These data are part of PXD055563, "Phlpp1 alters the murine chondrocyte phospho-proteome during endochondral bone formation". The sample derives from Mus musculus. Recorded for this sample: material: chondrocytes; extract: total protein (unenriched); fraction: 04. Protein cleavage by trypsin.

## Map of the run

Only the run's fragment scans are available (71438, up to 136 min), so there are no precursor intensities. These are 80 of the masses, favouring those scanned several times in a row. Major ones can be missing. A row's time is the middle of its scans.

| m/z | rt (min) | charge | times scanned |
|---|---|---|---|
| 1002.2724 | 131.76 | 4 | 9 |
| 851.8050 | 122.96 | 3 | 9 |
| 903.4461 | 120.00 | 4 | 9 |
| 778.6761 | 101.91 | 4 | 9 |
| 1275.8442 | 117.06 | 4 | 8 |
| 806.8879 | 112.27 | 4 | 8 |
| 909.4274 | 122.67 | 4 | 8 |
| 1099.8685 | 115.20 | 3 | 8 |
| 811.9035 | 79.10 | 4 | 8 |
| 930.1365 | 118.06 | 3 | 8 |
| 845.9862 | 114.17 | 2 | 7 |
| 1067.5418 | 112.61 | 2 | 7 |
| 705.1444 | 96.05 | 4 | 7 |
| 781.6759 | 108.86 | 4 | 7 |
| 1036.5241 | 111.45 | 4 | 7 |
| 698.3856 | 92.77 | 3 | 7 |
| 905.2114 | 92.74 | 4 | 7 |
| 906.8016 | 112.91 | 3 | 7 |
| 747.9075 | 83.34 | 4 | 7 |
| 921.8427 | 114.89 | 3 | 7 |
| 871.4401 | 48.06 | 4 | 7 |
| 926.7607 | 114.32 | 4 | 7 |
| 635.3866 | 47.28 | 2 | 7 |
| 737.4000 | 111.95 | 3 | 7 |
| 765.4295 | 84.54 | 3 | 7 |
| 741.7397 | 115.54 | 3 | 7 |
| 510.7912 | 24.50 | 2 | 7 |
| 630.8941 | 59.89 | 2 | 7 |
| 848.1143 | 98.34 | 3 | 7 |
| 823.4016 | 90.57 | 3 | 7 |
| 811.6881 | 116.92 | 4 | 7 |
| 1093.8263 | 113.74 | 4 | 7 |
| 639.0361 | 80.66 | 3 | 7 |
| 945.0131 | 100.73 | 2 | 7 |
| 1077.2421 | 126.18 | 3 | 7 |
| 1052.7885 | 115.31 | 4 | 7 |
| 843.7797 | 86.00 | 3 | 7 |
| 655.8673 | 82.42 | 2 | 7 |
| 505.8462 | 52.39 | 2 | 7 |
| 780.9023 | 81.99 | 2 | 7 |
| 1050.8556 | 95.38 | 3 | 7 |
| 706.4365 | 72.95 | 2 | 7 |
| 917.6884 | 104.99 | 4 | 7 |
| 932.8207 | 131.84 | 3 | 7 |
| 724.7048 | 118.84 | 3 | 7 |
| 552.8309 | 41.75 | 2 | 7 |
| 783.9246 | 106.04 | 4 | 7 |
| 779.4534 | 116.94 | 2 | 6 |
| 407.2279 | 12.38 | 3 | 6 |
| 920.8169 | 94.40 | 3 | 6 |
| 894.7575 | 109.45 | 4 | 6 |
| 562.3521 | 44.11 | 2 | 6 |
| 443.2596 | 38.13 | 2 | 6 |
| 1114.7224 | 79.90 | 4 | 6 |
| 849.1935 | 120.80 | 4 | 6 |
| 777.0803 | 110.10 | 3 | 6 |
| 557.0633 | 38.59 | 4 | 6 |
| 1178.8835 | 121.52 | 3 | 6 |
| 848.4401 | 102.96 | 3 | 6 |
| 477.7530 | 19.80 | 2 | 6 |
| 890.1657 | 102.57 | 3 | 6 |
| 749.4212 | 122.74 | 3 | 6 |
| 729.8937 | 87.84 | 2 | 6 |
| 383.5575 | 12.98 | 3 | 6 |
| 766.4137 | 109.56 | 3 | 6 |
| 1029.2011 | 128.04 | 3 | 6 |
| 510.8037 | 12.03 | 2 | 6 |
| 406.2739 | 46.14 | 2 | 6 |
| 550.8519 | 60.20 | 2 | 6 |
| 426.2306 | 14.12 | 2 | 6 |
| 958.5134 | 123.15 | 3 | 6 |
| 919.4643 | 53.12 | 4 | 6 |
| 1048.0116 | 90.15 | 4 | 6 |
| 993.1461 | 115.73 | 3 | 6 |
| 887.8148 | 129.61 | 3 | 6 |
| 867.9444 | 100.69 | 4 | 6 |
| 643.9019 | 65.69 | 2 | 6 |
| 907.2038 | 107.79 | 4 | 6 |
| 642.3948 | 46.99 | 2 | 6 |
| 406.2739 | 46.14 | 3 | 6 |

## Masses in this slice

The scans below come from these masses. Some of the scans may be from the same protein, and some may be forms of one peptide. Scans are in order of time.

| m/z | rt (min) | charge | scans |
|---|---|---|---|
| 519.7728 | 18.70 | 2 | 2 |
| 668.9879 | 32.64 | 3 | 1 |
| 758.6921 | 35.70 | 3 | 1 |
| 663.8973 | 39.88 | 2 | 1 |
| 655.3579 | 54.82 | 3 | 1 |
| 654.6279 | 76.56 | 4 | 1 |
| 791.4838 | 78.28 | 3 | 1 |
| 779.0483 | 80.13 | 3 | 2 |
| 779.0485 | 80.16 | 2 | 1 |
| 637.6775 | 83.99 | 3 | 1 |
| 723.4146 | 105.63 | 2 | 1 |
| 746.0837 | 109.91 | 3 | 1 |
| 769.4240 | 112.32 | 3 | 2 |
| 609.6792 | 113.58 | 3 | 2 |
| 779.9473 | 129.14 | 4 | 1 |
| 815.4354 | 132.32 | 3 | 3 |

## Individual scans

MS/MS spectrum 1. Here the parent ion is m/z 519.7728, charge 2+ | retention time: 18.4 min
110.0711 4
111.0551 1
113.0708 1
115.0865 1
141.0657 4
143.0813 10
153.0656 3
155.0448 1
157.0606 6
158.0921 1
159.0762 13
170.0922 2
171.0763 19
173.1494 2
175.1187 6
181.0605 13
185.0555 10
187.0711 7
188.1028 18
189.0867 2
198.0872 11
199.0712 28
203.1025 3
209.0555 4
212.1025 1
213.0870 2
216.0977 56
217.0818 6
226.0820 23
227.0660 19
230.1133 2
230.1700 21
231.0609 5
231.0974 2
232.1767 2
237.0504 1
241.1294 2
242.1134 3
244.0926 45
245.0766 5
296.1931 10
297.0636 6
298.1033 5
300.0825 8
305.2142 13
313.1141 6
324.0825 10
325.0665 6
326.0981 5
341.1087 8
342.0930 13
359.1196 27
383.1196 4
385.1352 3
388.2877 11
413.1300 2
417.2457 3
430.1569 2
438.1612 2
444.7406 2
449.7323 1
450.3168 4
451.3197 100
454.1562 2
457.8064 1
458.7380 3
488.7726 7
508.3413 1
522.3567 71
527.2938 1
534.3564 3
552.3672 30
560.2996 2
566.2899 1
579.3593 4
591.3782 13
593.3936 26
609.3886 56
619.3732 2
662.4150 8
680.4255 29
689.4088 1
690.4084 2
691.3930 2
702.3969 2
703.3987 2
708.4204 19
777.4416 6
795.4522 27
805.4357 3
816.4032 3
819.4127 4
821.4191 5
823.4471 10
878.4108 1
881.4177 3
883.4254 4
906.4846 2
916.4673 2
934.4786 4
Leading candidate: NEDAGTK[+304.2071] (firm)
Protein: Protein phosphatase 1B (Ppm1b, Q99NF7)
Peaks accounted for: int(GT-H2O) = 141.0657 | int(GT) = 159.0762 | int(DA) = 187.0711 | int(AGT-H2O) = 212.1025 | a2 = 216.0977 | int(ED-CO) = 217.0818 | b2-H2O = 226.0820 | b2-NH3 = 227.0660 | int(AGT) = 230.1133 | b2 = 244.0926 | int(ED) = 245.0766 | tag ion = 305.2142 | b3-H2O = 341.1087 | b3-NH3 = 342.0930 | b3 = 359.1196 | b4-NH3 = 413.1300 | b4 = 430.1569 | y1 = 451.3197 | y2-H2O = 534.3564 | y2 = 552.3672 | y3-H2O = 591.3782 | y3 = 609.3886 | y4-H2O = 662.4150 | y4 = 680.4255 | y5-H2O = 777.4416 | y5 = 795.4522 | y6-H2O = 906.4846

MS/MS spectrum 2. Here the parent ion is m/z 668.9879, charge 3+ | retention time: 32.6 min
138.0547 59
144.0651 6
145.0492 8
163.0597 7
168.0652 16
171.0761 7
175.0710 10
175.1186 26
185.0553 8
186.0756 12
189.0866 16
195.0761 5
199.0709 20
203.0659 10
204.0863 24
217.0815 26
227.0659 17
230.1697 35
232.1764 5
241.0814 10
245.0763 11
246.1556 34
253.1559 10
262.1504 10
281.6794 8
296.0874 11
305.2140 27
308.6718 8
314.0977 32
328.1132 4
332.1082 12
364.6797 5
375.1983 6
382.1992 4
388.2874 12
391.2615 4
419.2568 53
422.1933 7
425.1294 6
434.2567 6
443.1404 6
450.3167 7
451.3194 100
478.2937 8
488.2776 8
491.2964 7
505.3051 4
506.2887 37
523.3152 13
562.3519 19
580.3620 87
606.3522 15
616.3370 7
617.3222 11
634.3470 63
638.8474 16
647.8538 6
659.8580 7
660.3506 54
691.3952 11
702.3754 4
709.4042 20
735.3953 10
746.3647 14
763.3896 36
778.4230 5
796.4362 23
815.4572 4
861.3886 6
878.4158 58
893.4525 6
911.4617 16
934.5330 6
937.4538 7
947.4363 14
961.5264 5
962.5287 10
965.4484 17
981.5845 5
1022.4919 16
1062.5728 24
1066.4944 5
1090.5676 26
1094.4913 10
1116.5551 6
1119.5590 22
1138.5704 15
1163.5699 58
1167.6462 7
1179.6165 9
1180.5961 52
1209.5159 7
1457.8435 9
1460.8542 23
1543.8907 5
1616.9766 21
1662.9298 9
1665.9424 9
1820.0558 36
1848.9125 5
Leading candidate: [+304.2071]-NSQEDSEDSEEK[+304.2071] (firm)
Protein: Nuclear ubiquitous casein and cyclin-dependent kinase substrate 1 (Nucks1, Q80XU3)
Peaks accounted for: y2-H2O++ = 281.6794 | tag ion = 305.2140 | int(EDS-H2O) = 314.0977 | int(EDS) = 332.1082 | a1 = 391.2615 | b1 = 419.2568 | y1 = 451.3194 | a2 = 478.2937 | b2-H2O = 488.2776 | b2 = 506.2887 | y2-H2O = 562.3519 | y2 = 580.3620 | a3 = 606.3522 | b3-H2O = 616.3370 | b3-NH3 = 617.3222 | b3 = 634.3470 | y3-H2O = 691.3952 | y3 = 709.4042 | a4 = 735.3953 | b4-NH3 = 746.3647 | b4 = 763.3896 | y4-H2O = 778.4230 | y4 = 796.4362 | b5-NH3 = 861.3886 | b5 = 878.4158 | y5-H2O = 893.4525 | y5 = 911.4617 | a6 = 937.4538 | b6-H2O = 947.4363 | b6 = 965.4484 | y6-H2O = 1022.4919 | a7 = 1066.4944 | b7 = 1094.4913 | b8 = 1209.5159

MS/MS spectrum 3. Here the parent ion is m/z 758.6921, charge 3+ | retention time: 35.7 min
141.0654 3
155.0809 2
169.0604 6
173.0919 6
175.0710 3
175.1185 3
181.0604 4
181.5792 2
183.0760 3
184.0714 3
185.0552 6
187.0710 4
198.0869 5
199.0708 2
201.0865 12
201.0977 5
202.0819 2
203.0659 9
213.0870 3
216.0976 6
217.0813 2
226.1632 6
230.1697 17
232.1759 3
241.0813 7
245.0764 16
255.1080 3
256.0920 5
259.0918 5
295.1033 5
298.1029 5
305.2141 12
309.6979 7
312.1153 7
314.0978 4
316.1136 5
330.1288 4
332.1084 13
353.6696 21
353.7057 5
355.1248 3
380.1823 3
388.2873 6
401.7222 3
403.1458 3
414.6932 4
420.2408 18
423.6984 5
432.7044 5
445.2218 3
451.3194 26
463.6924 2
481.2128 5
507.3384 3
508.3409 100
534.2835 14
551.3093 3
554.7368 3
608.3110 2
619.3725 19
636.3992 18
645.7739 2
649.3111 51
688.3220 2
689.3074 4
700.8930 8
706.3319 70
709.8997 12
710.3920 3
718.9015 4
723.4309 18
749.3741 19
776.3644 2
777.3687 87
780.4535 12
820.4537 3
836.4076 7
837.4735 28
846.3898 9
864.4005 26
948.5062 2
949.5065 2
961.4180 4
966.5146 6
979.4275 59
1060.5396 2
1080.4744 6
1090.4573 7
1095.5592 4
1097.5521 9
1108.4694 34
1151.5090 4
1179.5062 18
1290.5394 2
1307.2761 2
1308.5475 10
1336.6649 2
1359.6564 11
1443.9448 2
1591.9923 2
Leading candidate: [+304.2071]-DNDGASDEAEEGGSQGK[+304.2071] (firm)
Protein: Protein phosphatase 1B (Ppm1b, Q99NF7)
Peaks accounted for: int(EG-H2O) = 169.0604 | int(EA-CO) = 173.0919 | int(SD-CO) = 175.0710 | int(EA-H2O) = 183.0760 | int(GGS-H2O) = 184.0714 | int(SD-H2O) = 185.0552 | int(EG) = 187.0710 | int(SQ-H2O) = 198.0869 | int(EA) = 201.0865 | int(GGS) = 202.0819 | int(SD) = 203.0659 | int(SQ) = 216.0976 | int(DE-CO) = 217.0813 | y1++ = 226.1632 | int(EE-H2O) = 241.0813 | int(DE) = 245.0764 | int(EE) = 259.0918 | int(DEA-H2O) = 298.1029 | tag ion = 305.2141 | int(SDE-H2O) = 314.0978 | int(DEA) = 316.1136 | int(EAE) = 330.1288 | int(SDE) = 332.1084 | y4-NH3++ = 353.7057 | int(ASDE) = 403.1458 | b1 = 420.2408 | y1 = 451.3194 | y2 = 508.3409 | b2 = 534.2835 | y3-NH3 = 619.3725 | y3 = 636.3992 | b3 = 649.3111 | b4-H2O = 688.3220 | b4-NH3 = 689.3074 | b4 = 706.3319 | y4 = 723.4309 | a5 = 749.3741 | y13-NH3++ = 776.3644 | b5 = 777.3687 | y5 = 780.4535 | y6-NH3 = 820.4537 | a6 = 836.4076 | y6 = 837.4735 | b6-H2O = 846.3898 | b6 = 864.4005 | y7-H2O = 948.5062 | y7-H2O 13C = 949.5065 | b7-H2O = 961.4180 | y7 = 966.5146 | b7 = 979.4275 | a8 = 1080.4744 | b8-H2O = 1090.4573 | y8 = 1095.5592 | b8 = 1108.4694 | a9 = 1151.5090 | b9 = 1179.5062 | b10-H2O = 1290.5394 | b10 = 1308.5475

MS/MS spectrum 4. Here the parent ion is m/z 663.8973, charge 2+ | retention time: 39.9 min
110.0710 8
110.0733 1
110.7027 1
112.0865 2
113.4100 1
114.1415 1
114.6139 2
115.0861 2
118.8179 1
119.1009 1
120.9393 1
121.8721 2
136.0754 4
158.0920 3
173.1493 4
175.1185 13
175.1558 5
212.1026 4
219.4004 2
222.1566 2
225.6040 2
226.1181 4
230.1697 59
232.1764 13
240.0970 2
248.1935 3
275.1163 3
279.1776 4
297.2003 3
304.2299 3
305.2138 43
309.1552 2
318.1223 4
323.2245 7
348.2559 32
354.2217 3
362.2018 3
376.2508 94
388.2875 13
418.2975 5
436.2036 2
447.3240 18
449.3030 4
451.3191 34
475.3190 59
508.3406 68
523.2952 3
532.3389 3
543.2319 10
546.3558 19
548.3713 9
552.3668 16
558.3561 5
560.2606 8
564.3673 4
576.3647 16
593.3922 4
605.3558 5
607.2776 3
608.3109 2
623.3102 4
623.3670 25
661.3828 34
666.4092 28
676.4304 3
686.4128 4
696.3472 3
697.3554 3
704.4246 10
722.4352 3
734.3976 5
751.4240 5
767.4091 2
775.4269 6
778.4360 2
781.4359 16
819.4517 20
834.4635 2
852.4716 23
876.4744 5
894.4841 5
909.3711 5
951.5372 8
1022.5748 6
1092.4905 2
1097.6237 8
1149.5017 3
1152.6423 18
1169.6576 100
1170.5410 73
Leading candidate: not identified

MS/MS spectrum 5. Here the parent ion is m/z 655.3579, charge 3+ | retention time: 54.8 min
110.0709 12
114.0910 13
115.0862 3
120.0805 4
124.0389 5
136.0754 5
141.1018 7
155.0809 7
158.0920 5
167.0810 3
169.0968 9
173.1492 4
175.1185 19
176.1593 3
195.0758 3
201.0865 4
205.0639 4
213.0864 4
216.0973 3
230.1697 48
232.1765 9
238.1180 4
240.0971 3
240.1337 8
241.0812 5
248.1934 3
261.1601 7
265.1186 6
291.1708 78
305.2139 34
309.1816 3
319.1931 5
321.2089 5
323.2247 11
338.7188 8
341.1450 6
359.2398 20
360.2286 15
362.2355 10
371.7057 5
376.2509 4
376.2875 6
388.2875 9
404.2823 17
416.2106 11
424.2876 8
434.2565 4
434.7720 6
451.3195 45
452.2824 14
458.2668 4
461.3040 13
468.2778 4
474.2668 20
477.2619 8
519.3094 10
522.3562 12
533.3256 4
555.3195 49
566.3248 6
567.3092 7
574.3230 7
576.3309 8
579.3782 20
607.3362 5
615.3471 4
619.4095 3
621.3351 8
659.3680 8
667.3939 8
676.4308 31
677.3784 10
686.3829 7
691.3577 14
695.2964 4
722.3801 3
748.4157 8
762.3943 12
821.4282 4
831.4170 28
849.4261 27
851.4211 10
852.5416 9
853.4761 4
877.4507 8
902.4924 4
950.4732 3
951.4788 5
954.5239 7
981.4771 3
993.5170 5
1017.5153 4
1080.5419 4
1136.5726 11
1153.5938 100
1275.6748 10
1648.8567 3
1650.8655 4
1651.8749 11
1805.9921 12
Leading candidate: unassigned

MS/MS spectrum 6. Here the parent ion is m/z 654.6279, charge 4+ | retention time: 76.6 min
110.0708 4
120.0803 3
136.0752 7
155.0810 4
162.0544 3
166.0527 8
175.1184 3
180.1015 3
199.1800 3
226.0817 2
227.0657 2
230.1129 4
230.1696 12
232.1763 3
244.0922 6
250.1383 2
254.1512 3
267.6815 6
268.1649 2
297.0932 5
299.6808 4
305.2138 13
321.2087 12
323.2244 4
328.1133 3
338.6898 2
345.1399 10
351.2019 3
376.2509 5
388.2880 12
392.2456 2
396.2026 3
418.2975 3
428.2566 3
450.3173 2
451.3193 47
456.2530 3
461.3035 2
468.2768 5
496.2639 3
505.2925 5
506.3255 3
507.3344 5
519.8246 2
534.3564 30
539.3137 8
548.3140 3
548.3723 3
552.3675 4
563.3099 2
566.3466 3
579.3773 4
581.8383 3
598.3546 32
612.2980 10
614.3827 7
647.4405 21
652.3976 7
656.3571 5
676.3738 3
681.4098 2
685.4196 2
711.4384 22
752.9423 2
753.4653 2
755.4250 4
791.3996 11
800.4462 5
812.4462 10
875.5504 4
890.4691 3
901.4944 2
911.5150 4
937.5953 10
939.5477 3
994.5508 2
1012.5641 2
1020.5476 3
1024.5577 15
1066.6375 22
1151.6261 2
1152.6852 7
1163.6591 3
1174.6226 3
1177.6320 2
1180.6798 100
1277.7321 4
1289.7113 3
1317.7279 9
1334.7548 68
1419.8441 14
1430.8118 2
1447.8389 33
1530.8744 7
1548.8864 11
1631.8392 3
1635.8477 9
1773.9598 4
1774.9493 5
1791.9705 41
Leading candidate: [+304.2071]-AEK[+304.2071]ENPGLTQDIIM[+15.9949]K[+304.2071] (firm)
Protein: Programmed cell death protein 10 (Pdcd10, Q8VE70)
Peaks accounted for: int(PG) = 155.0810 | int(EN-H2O) = 226.0817 | int(TQ) = 230.1129 | int(EN) = 244.0922 | y2-CH4SO++ = 267.6815 | int(PGL) = 268.1649 | y2++ = 299.6808 | tag ion = 305.2138 | int(TQD) = 345.1399 | b1 = 376.2509 | y1 = 451.3193 | b2 = 505.2925 | y2-CH4SO = 534.3564 | b5-H2O++ = 581.8383 | y2 = 598.3546 | int(PGLTQD) = 612.2980 | y3-CH4SO = 647.4405 | y3 = 711.4384 | y5-CH4SO = 875.5504 | b3 = 937.5953 | y5 = 939.5477 | b4 = 1066.6375 | y7-NH3 = 1151.6261 | a5 = 1152.6852 | b5-NH3 = 1163.6591 | b5 = 1180.6798 | b6 = 1277.7321 | b7-NH3 = 1317.7279 | b7 = 1334.7548 | a8 = 1419.8441 | b8-NH3 = 1430.8118 | b8 = 1447.8389 | b9-H2O = 1530.8744 | b9 = 1548.8864 | b11-H2O = 1773.9598 | b11-NH3 = 1774.9493 | b11 = 1791.9705

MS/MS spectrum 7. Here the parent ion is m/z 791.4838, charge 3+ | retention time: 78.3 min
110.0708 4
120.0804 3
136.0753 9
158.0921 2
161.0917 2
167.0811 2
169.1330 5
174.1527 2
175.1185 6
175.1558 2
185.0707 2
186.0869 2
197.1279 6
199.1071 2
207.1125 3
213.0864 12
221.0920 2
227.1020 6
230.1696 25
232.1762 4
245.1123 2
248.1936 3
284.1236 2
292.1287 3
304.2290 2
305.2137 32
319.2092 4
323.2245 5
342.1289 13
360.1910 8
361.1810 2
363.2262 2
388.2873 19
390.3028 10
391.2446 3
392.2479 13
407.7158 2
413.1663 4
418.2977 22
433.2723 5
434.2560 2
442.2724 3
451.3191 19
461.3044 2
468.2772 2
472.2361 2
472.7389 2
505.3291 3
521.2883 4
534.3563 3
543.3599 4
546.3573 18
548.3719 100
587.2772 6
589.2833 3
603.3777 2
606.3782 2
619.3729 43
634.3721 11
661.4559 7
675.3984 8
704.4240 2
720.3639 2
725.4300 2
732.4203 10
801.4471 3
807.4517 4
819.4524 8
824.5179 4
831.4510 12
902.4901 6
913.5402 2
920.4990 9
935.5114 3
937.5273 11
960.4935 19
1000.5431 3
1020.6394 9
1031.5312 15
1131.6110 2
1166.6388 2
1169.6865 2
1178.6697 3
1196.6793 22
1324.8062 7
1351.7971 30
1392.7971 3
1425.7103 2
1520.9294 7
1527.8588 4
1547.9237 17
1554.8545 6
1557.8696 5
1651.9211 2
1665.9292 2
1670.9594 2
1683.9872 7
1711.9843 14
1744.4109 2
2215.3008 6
Leading candidate: [+304.2071]-LQGESTK[+304.2071]PVYIPK[+304.2071] (firm)
Protein: E3 ubiquitin/ISG15 ligase TRIM25 (Trim25, Q61510)
Peaks accounted for: immonium Y = 136.0753 | tag ion = 305.2137 | int(PVY) = 360.1910 | a1 = 390.3028 | b1 = 418.2977 | y1 = 451.3191 | b2 = 546.3573 | y2 = 548.3719 | b3 = 603.3777 | y3 = 661.4559 | a4 = 704.4240 | b8++ = 725.4300 | b4 = 732.4203 | b5-H2O = 801.4471 | b5 = 819.4524 | y4 = 824.5179 | b6-H2O = 902.4901 | b6 = 920.4990 | y6 = 1020.6394 | a10 = 1683.9872 | b10 = 1711.9843

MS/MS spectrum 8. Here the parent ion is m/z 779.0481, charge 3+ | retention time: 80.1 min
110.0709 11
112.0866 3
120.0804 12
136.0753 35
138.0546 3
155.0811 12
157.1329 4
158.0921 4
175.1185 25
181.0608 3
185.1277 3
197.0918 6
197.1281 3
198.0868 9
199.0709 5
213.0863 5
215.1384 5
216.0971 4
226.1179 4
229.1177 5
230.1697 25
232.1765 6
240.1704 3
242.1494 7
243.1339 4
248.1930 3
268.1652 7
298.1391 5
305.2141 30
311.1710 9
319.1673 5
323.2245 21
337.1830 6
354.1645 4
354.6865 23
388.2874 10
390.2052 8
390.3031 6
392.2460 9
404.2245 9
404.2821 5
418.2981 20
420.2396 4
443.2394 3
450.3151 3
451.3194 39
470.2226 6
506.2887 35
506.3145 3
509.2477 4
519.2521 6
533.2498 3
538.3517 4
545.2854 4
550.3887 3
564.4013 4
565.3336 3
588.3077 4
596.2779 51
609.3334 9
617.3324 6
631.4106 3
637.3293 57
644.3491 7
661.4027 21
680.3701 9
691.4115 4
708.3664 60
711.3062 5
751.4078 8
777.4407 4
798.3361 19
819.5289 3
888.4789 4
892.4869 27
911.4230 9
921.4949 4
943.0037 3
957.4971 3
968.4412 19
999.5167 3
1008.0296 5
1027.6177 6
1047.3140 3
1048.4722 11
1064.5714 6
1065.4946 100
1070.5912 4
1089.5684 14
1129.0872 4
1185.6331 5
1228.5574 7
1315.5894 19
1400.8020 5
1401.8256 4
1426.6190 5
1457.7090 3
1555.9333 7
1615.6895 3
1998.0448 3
Leading candidate: [+304.2071]-SNMAALQSYPGLSDSGYNR (firm)
Protein: T-box transcription factor TBX15 (Tbx15, O70306)
Peaks accounted for: immonium R-NH3 = 112.0866 | immonium Y = 136.0753 | int(PG) = 155.0811 | int(AL-CO) = 157.1329 | y1-NH3 = 158.0921 | y1 = 175.1185 | int(AL) = 185.1277 | int(QS-H2O) = 198.0868 | int(QS) = 216.0971 | int(LQ) = 242.1494 | int(PGL) = 268.1652 | tag ion = 305.2141 | b1 = 392.2460 | int(PGLSD) = 470.2226 | b2 = 506.2887 | y4 = 509.2477 | y10++ = 533.2498 | y5 = 596.2779 | a3 = 609.3334 | b3 = 637.3293 | a4 = 680.3701 | b4 = 708.3664 | y6 = 711.3062 | y7 = 798.3361 | b6 = 892.4869 | y8 = 911.4230 | y9 = 968.4412 | y10-NH3 = 1048.4722 | y10 = 1065.4946 | b8-H2O = 1089.5684 | y11 = 1228.5574 | y12 = 1315.5894 | y13-NH3 = 1426.6190

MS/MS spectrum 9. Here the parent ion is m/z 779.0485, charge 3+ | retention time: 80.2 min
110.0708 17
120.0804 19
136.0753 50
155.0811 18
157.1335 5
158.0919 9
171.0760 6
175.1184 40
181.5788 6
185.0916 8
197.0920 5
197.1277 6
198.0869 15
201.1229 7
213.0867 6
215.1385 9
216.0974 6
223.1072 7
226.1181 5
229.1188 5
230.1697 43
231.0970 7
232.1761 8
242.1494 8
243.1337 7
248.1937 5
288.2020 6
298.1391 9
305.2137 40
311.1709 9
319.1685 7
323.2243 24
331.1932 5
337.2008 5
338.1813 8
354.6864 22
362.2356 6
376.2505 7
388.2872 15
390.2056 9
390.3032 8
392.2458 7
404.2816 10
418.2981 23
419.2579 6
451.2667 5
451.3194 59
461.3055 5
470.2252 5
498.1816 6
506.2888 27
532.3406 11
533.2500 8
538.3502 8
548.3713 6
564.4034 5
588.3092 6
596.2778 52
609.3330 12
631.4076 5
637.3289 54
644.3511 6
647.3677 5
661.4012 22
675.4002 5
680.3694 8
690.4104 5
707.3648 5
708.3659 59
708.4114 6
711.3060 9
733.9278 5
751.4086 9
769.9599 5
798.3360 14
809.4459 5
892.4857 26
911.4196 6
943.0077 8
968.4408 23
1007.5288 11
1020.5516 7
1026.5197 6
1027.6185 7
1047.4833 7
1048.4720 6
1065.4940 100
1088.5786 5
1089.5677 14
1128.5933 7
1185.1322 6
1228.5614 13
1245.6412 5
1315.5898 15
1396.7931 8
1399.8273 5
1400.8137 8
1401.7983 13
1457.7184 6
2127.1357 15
Same precursor as scan 8 and at about the same time. Shared peaks include scan 8's y6, y7, y8, y9, y10, y10++, y11 and y12.
Leading candidate: [+304.2071]-SNMAALQSYPGLSDSGYNR (firm)
Protein: T-box transcription factor TBX15 (Tbx15, O70306)
Peaks accounted for: immonium Y = 136.0753 | int(PG) = 155.0811 | y1-NH3 = 158.0919 | y1 = 175.1184 | int(QS-H2O) = 198.0869 | int(LS) = 201.1229 | int(QS) = 216.0974 | int(LQ) = 242.1494 | tag ion = 305.2137 | b1 = 392.2458 | int(PGLSD) = 470.2252 | b2 = 506.2888 | y10++ = 533.2500 | y5 = 596.2778 | a3 = 609.3330 | b3 = 637.3289 | a4 = 680.3694 | b4 = 708.3659 | y6 = 711.3060 | y7 = 798.3360 | b6 = 892.4857 | y8 = 911.4196 | y9 = 968.4408 | b7 = 1020.5516 | y10-H2O = 1047.4833 | y10-NH3 = 1048.4720 | y10 = 1065.4940 | b8-H2O = 1089.5677 | y11 = 1228.5614 | y12 = 1315.5898

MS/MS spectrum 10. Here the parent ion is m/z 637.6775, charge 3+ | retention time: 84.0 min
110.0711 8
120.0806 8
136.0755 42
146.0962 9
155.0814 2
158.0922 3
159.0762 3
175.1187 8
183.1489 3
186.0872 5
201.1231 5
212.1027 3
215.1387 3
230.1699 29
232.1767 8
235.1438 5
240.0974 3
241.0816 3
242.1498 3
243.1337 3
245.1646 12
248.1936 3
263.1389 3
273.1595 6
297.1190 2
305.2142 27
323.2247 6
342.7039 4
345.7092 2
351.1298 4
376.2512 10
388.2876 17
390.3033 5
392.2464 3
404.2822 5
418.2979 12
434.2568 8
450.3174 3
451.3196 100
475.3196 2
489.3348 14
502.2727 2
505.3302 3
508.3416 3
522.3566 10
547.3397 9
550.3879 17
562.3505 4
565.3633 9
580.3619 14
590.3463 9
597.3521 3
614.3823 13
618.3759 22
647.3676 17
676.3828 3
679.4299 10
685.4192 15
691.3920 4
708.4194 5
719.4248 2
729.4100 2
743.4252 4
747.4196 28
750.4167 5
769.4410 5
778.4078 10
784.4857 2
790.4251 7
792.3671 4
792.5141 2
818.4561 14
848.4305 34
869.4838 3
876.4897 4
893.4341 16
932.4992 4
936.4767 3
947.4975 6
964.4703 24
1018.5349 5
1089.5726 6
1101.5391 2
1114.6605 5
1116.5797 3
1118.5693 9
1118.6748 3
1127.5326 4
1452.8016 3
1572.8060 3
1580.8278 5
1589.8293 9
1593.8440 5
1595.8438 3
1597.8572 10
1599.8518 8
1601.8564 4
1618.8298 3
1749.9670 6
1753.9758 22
Leading candidate: [+304.2071]-IGDGMN[+0.9840]AYVAYK[+304.2071] (firm)
Protein: Sorting nexin-1 (Snx1, Q9WV80)
Peaks accounted for: immonium Y = 136.0755 | tag ion = 305.2142 | a1 = 390.3033 | b1 = 418.2979 | y1 = 451.3196 | b2 = 475.3196 | a3 = 562.3505 | b3 = 590.3463 | y2-NH3 = 597.3521 | y2 = 614.3823 | b4 = 647.3676 | y3 = 685.4192 | a5 = 750.4167 | b5 = 778.4078 | y4 = 784.4857 | b6 = 893.4341 | a7 = 936.4767 | b7 = 964.4703 | y7-NH3 = 1116.5797 | b8 = 1127.5326

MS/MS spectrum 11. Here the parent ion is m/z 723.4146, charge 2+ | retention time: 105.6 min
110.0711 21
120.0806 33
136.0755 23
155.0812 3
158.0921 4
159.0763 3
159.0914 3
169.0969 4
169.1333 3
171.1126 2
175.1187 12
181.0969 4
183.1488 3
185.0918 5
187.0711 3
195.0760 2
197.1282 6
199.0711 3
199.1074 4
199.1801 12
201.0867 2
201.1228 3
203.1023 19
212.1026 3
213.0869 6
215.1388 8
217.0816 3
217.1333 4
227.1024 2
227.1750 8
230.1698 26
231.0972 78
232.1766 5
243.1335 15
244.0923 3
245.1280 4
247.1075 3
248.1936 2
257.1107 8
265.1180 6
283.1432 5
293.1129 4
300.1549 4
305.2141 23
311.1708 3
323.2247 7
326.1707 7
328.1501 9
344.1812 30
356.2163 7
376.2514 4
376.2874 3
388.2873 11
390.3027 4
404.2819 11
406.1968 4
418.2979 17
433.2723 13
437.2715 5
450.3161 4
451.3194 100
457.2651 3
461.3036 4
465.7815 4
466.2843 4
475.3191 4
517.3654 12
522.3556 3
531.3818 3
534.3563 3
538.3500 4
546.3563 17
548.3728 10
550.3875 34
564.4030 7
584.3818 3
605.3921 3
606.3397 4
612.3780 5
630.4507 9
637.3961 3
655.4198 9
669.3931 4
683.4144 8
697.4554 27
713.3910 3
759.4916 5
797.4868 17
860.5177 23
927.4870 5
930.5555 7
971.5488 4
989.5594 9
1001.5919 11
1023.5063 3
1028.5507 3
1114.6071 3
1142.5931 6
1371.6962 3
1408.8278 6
Leading candidate: TELLEYFVK[+304.2071] (firm)
Protein: E3 ubiquitin/ISG15 ligase TRIM25 (Trim25, Q61510)
Peaks accounted for: immonium F = 120.0806 | immonium Y = 136.0755 | int(LL-CO) = 199.1801 | a2 = 203.1023 | b2-H2O = 213.0869 | int(EL-CO) = 215.1388 | int(LL) = 227.1750 | b2 = 231.0972 | int(EL) = 243.1335 | int(EY-CO) = 265.1180 | int(EY) = 293.1129 | tag ion = 305.2141 | b3-H2O = 326.1707 | b3 = 344.1812 | int(ELL) = 356.2163 | int(LEY) = 406.1968 | y1 = 451.3194 | b4 = 457.2651 | y2 = 550.3875 | y3 = 697.4554 | y4 = 860.5177 | y5-H2O = 971.5488 | y5 = 989.5594

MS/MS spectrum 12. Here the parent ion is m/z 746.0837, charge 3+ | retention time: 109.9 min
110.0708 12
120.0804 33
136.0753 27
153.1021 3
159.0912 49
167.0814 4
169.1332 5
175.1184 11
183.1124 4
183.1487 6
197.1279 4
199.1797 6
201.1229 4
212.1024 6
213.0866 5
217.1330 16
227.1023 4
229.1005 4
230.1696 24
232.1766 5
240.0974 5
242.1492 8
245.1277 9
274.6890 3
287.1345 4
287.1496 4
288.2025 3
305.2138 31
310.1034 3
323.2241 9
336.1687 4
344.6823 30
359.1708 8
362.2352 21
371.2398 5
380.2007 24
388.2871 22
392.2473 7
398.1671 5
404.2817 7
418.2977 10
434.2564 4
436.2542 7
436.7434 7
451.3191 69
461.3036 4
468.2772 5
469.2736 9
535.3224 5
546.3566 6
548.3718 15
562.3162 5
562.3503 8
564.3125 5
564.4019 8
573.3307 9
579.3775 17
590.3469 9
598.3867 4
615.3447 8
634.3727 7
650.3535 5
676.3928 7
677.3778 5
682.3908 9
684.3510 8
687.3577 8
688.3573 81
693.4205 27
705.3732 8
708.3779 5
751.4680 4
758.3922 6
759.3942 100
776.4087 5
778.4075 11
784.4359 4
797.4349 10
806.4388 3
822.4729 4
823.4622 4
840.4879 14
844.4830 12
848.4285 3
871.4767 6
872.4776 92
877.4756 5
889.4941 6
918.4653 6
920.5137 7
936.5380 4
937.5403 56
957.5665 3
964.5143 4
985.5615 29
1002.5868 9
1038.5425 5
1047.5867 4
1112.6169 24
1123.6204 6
Leading candidate: [+304.2071]-GPNDALLQWPFNQK[+304.2071] (firm)
Protein: TNF receptor-associated factor 2 (Traf2, P39429)
Peaks accounted for: immonium F = 120.0804 | immonium W = 159.0912 | int(PN) = 212.1024 | int(PF-CO) = 217.1330 | int(LQ) = 242.1492 | int(PF) = 245.1277 | tag ion = 305.2138 | int(PFN) = 359.1708 | b1 = 362.2352 | int(PNDA) = 398.1671 | y1 = 451.3191 | y5++ = 469.2736 | y6++ = 562.3162 | y2-NH3 = 562.3503 | b3 = 573.3307 | y2 = 579.3775 | y3-NH3 = 676.3928 | b4 = 688.3573 | y3 = 693.4205 | b5 = 759.3942 | y4-H2O = 822.4729 | y4-NH3 = 823.4622 | y4 = 840.4879 | a6 = 844.4830 | b6 = 872.4776 | y5-NH3 = 920.5137 | y5 = 937.5403 | a7 = 957.5665 | b7 = 985.5615 | y6 = 1123.6204

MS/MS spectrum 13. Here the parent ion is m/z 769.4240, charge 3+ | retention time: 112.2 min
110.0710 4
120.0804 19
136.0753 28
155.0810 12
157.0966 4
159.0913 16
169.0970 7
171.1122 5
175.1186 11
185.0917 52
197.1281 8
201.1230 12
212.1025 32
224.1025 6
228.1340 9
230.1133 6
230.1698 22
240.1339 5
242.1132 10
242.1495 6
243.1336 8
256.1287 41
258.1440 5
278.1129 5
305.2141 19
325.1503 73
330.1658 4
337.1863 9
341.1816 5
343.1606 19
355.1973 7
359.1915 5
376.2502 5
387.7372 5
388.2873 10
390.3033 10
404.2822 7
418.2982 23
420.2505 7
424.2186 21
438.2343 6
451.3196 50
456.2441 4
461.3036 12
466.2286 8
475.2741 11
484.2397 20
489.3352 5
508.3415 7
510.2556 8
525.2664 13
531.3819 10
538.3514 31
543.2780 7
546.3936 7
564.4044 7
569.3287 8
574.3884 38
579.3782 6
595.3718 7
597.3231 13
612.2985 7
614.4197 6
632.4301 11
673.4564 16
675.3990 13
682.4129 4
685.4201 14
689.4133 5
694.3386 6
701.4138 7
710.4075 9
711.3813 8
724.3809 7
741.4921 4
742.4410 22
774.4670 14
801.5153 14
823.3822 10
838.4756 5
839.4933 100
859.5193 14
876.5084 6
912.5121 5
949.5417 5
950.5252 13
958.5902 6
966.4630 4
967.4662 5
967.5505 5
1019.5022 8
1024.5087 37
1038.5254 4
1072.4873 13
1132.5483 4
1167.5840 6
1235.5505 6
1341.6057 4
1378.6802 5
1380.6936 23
Leading candidate: [+42.0106]-AAASVTSPGSLELLQPGFSK[+304.2071] (firm)
Protein: TNF receptor-associated factor 2 (Traf2, P39429)
Peaks accounted for: immonium F = 120.0804 | int(PG) = 155.0810 | a2 = 157.0966 | b2 = 185.0917 | int(VT) = 201.1230 | int(AAS-H2O) = 212.1025 | int(SPG-H2O) = 224.1025 | a3 = 228.1340 | int(AAS) = 230.1133 | int(ASV-H2O) = 240.1339 | int(SPG) = 242.1132 | int(LQ) = 242.1495 | int(LE) = 243.1336 | b3 = 256.1287 | int(ASV) = 258.1440 | tag ion = 305.2141 | b4-H2O = 325.1503 | int(SLE) = 330.1658 | b4 = 343.1606 | int(PGSL) = 355.1973 | int(ASVT) = 359.1915 | y5++ = 420.2505 | b5-H2O = 424.2186 | y1 = 451.3196 | y6-H2O++ = 475.2741 | int(PGSLE) = 484.2397 | b6-H2O = 525.2664 | y2 = 538.3514 | b6 = 543.2780 | int(PGSLEL) = 597.3231 | b7-H2O = 612.2985 | y3 = 685.4201 | y4 = 742.4410 | y5 = 839.4933 | y6-H2O = 949.5417 | y6-NH3 = 950.5252 | y6 = 967.5505

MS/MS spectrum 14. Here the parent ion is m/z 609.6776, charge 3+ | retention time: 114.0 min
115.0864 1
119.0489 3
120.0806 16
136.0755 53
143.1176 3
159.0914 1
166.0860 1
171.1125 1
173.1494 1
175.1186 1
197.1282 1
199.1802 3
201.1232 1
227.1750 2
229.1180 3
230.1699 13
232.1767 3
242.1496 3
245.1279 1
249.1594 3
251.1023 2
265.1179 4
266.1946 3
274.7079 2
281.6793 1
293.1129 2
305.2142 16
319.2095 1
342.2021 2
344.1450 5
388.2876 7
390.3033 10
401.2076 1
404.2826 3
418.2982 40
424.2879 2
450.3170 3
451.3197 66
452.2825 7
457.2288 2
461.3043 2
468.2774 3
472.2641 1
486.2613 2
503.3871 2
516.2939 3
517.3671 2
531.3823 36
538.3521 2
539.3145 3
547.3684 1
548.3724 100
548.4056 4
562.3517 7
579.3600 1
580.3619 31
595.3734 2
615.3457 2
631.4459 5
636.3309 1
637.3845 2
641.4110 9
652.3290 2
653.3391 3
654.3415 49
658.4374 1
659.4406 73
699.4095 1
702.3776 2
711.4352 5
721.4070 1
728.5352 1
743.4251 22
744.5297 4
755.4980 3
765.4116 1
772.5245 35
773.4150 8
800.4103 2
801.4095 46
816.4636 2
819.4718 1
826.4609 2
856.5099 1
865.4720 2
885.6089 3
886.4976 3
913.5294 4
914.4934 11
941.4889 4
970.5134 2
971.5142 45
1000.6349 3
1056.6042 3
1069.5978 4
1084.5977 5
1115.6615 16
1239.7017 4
Leading candidate: [+304.2071]-FSDFLGLYEK[+304.2071] (firm)
Protein: Sorting nexin-1 (Snx1, Q9WV80)
Peaks accounted for: immonium F = 120.0806 | immonium Y = 136.0755 | int(LG-CO) = 143.1176 | int(LG) = 171.1125 | int(YE-CO) = 265.1179 | y2-H2O++ = 281.6793 | int(YE) = 293.1129 | tag ion = 305.2142 | a1 = 424.2879 | y1 = 451.3197 | b1 = 452.2825 | b2 = 539.3145 | y2-H2O = 562.3517 | y2 = 580.3619 | b3-H2O = 636.3309 | b3 = 654.3415 | y3 = 743.4251 | a4 = 773.4150 | b4 = 801.4095 | y4 = 856.5099 | a5 = 886.4976 | y5 = 913.5294 | b5 = 914.4934 | b6 = 971.5142 | a7 = 1056.6042 | b7 = 1084.5977
Likely interfering peptide: [+304.2071]-IIQLLDDYPK[+304.2071] (3+, m/z 609.37): b2 = 531.3823 | y2 = 548.3724 | b3 = 659.4406 | y3 = 711.4352 | b4 = 772.5245 | y4 = 826.4609 | b5 = 885.6089 | y5 = 941.4889 | b6 = 1000.6349 | b7 = 1115.6615

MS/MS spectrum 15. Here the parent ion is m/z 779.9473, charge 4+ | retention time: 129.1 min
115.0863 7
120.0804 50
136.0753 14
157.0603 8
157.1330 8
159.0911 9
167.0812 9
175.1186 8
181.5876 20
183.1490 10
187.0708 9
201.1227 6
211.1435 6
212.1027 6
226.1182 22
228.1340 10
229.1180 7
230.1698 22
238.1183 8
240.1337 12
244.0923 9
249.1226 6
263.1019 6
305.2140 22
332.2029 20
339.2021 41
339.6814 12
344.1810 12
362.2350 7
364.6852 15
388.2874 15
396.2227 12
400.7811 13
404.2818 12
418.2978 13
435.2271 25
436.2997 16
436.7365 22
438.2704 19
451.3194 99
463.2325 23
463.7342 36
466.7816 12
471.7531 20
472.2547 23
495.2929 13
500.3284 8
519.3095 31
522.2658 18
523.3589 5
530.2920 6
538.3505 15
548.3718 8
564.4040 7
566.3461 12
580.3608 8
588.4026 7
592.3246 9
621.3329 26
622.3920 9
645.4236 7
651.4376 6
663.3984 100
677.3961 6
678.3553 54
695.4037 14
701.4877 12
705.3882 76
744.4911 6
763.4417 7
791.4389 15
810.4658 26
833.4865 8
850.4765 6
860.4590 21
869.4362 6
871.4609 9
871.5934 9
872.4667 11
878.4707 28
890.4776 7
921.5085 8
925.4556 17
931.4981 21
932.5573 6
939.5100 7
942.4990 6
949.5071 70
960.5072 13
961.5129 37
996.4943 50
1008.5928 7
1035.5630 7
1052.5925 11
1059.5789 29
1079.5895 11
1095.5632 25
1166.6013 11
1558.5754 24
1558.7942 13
Leading candidate: [+304.2071]-GC[+57.0215]VGLSAPQLGVPLQVLALEFPDK[+304.2071] (firm)
Protein: Peptide deformylase, mitochondrial (Pdf, S4R2K0)
Peaks accounted for: immonium F = 120.0804 | tag ion = 305.2140 | y3++ = 332.2029 | int(PQL) = 339.2021 | b1 = 362.2350 | int(PQLG) = 396.2227 | int(VPLQ) = 438.2704 | y1 = 451.3194 | int(PQLGV) = 495.2929 | b2 = 522.2658 | y2 = 566.3461 | b3 = 621.3329 | int(PLQVLA) = 622.3920 | y3 = 663.3984 | b4 = 678.3553 | a5 = 763.4417 | b5 = 791.4389 | y4 = 810.4658 | a6 = 850.4765 | b6-H2O = 860.4590 | b6 = 878.4707 | a7 = 921.5085 | b7-H2O = 931.4981 | y5 = 939.5100 | b7 = 949.5071 | y6-NH3 = 1035.5630 | y6 = 1052.5925

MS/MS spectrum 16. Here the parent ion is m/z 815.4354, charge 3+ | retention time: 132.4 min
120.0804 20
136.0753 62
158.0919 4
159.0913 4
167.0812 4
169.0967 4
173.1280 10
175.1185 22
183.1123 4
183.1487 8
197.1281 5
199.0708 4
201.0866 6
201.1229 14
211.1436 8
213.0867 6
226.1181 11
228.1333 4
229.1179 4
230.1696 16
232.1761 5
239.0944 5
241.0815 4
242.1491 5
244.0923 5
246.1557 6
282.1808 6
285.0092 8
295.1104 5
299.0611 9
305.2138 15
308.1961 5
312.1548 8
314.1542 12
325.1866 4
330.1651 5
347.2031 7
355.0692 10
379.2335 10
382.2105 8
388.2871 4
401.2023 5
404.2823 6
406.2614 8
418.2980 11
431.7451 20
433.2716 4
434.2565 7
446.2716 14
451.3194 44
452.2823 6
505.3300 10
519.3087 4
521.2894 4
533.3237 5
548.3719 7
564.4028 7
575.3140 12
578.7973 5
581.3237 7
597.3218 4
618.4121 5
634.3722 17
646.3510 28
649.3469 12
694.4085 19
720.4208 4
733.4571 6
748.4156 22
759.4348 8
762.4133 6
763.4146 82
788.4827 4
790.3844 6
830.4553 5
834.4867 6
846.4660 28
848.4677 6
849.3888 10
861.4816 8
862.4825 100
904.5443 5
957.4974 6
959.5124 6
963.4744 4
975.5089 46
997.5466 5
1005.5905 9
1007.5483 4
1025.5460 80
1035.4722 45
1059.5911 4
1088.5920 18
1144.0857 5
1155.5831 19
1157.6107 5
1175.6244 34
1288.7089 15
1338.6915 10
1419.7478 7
Leading candidate: [+304.2071]-TVEEVYMLSIESLAEVTAR (firm)
Protein: Protein Noxp20 (Fam114a1, Q9D281)
Peaks accounted for: immonium Y = 136.0753 | y1-NH3 = 158.0919 | int(LS-CO) = 173.1280 | y1 = 175.1185 | int(LS-H2O) = 183.1123 | int(AE) = 201.0866 | int(LS) = 201.1229 | int(VE) = 229.1179 | y2 = 246.1557 | int(YM) = 295.1104 | tag ion = 305.2138 | int(SIE-H2O) = 312.1548 | int(SIE) = 330.1651 | y3 = 347.2031 | int(ESLA) = 401.2023 | b1 = 406.2614 | y4 = 446.2716 | b2 = 505.3300 | y5 = 575.3140 | b3 = 634.3722 | y6 = 646.3510 | y7 = 759.4348 | b4 = 763.4146 | a5 = 834.4867 | y8 = 846.4660 | b5 = 862.4825 | y9-H2O = 957.4974 | y9 = 975.5089 | a6 = 997.5466 | b6 = 1025.5460 | y10 = 1088.5920 | y11-H2O = 1157.6107 | y11 = 1175.6244 | y12 = 1288.7089 | b9-H2O = 1338.6915 | y13 = 1419.7478

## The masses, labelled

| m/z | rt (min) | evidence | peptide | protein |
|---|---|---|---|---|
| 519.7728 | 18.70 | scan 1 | NEDAGTK[+304.2071] | Ppm1b |
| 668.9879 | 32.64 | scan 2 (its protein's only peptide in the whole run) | [+304.2071]-NSQEDSEDSEEK[+304.2071] | Nucks1 (rests on one peptide) |
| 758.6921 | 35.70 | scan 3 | [+304.2071]-DNDGASDEAEEGGSQGK[+304.2071] | Ppm1b |
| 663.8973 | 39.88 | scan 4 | no label | - |
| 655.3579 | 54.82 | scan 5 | no label | - |
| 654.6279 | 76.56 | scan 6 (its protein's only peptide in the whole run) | [+304.2071]-AEK[+304.2071]ENPGLTQDIIM[+15.9949]K[+304.2071] | Pdcd10 (rests on one peptide) |
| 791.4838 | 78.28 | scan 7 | [+304.2071]-LQGESTK[+304.2071]PVYIPK[+304.2071] | Trim25 |
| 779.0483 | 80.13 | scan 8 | [+304.2071]-SNMAALQSYPGLSDSGYNR | Tbx15 |
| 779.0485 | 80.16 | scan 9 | [+304.2071]-SNMAALQSYPGLSDSGYNR | Tbx15 |
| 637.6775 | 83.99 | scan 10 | [+304.2071]-IGDGMN[+0.9840]AYVAYK[+304.2071] | Snx1 |
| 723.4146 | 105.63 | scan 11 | TELLEYFVK[+304.2071] | Trim25 |
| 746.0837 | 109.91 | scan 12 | [+304.2071]-GPNDALLQWPFNQK[+304.2071] | Traf2 |
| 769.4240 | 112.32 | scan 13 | [+42.0106]-AAASVTSPGSLELLQPGFSK[+304.2071] | Traf2 |
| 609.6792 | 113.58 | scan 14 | [+304.2071]-FSDFLGLYEK[+304.2071] | Snx1 |
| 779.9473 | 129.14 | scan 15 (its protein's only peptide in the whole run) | [+304.2071]-GC[+57.0215]VGLSAPQLGVPLQVLALEFPDK[+304.2071] | Pdf (rests on one peptide) |
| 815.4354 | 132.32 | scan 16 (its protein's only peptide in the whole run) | [+304.2071]-TVEEVYMLSIESLAEVTAR | Fam114a1 (rests on one peptide) |

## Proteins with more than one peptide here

- Scans 1 and 3: 2 peptides of Protein phosphatase 1B (Ppm1b, Q99NF7). These scans cover residues 375-391 and 465-471 of its 477 residues.
- Scans 7 and 11: 2 peptides of E3 ubiquitin/ISG15 ligase TRIM25 (Trim25, Q61510). These scans cover residues 313-325 and 455-463 of its 634 residues.
- Scans 10 and 14: 2 peptides of Sorting nexin-1 (Snx1, Q9WV80). These scans cover residues 155-166 and 187-196 of its 522 residues.
- Scans 12 and 13: 2 peptides of TNF receptor-associated factor 2 (Traf2, P39429). These scans cover residues 2-21 and 416-429 of its 501 residues.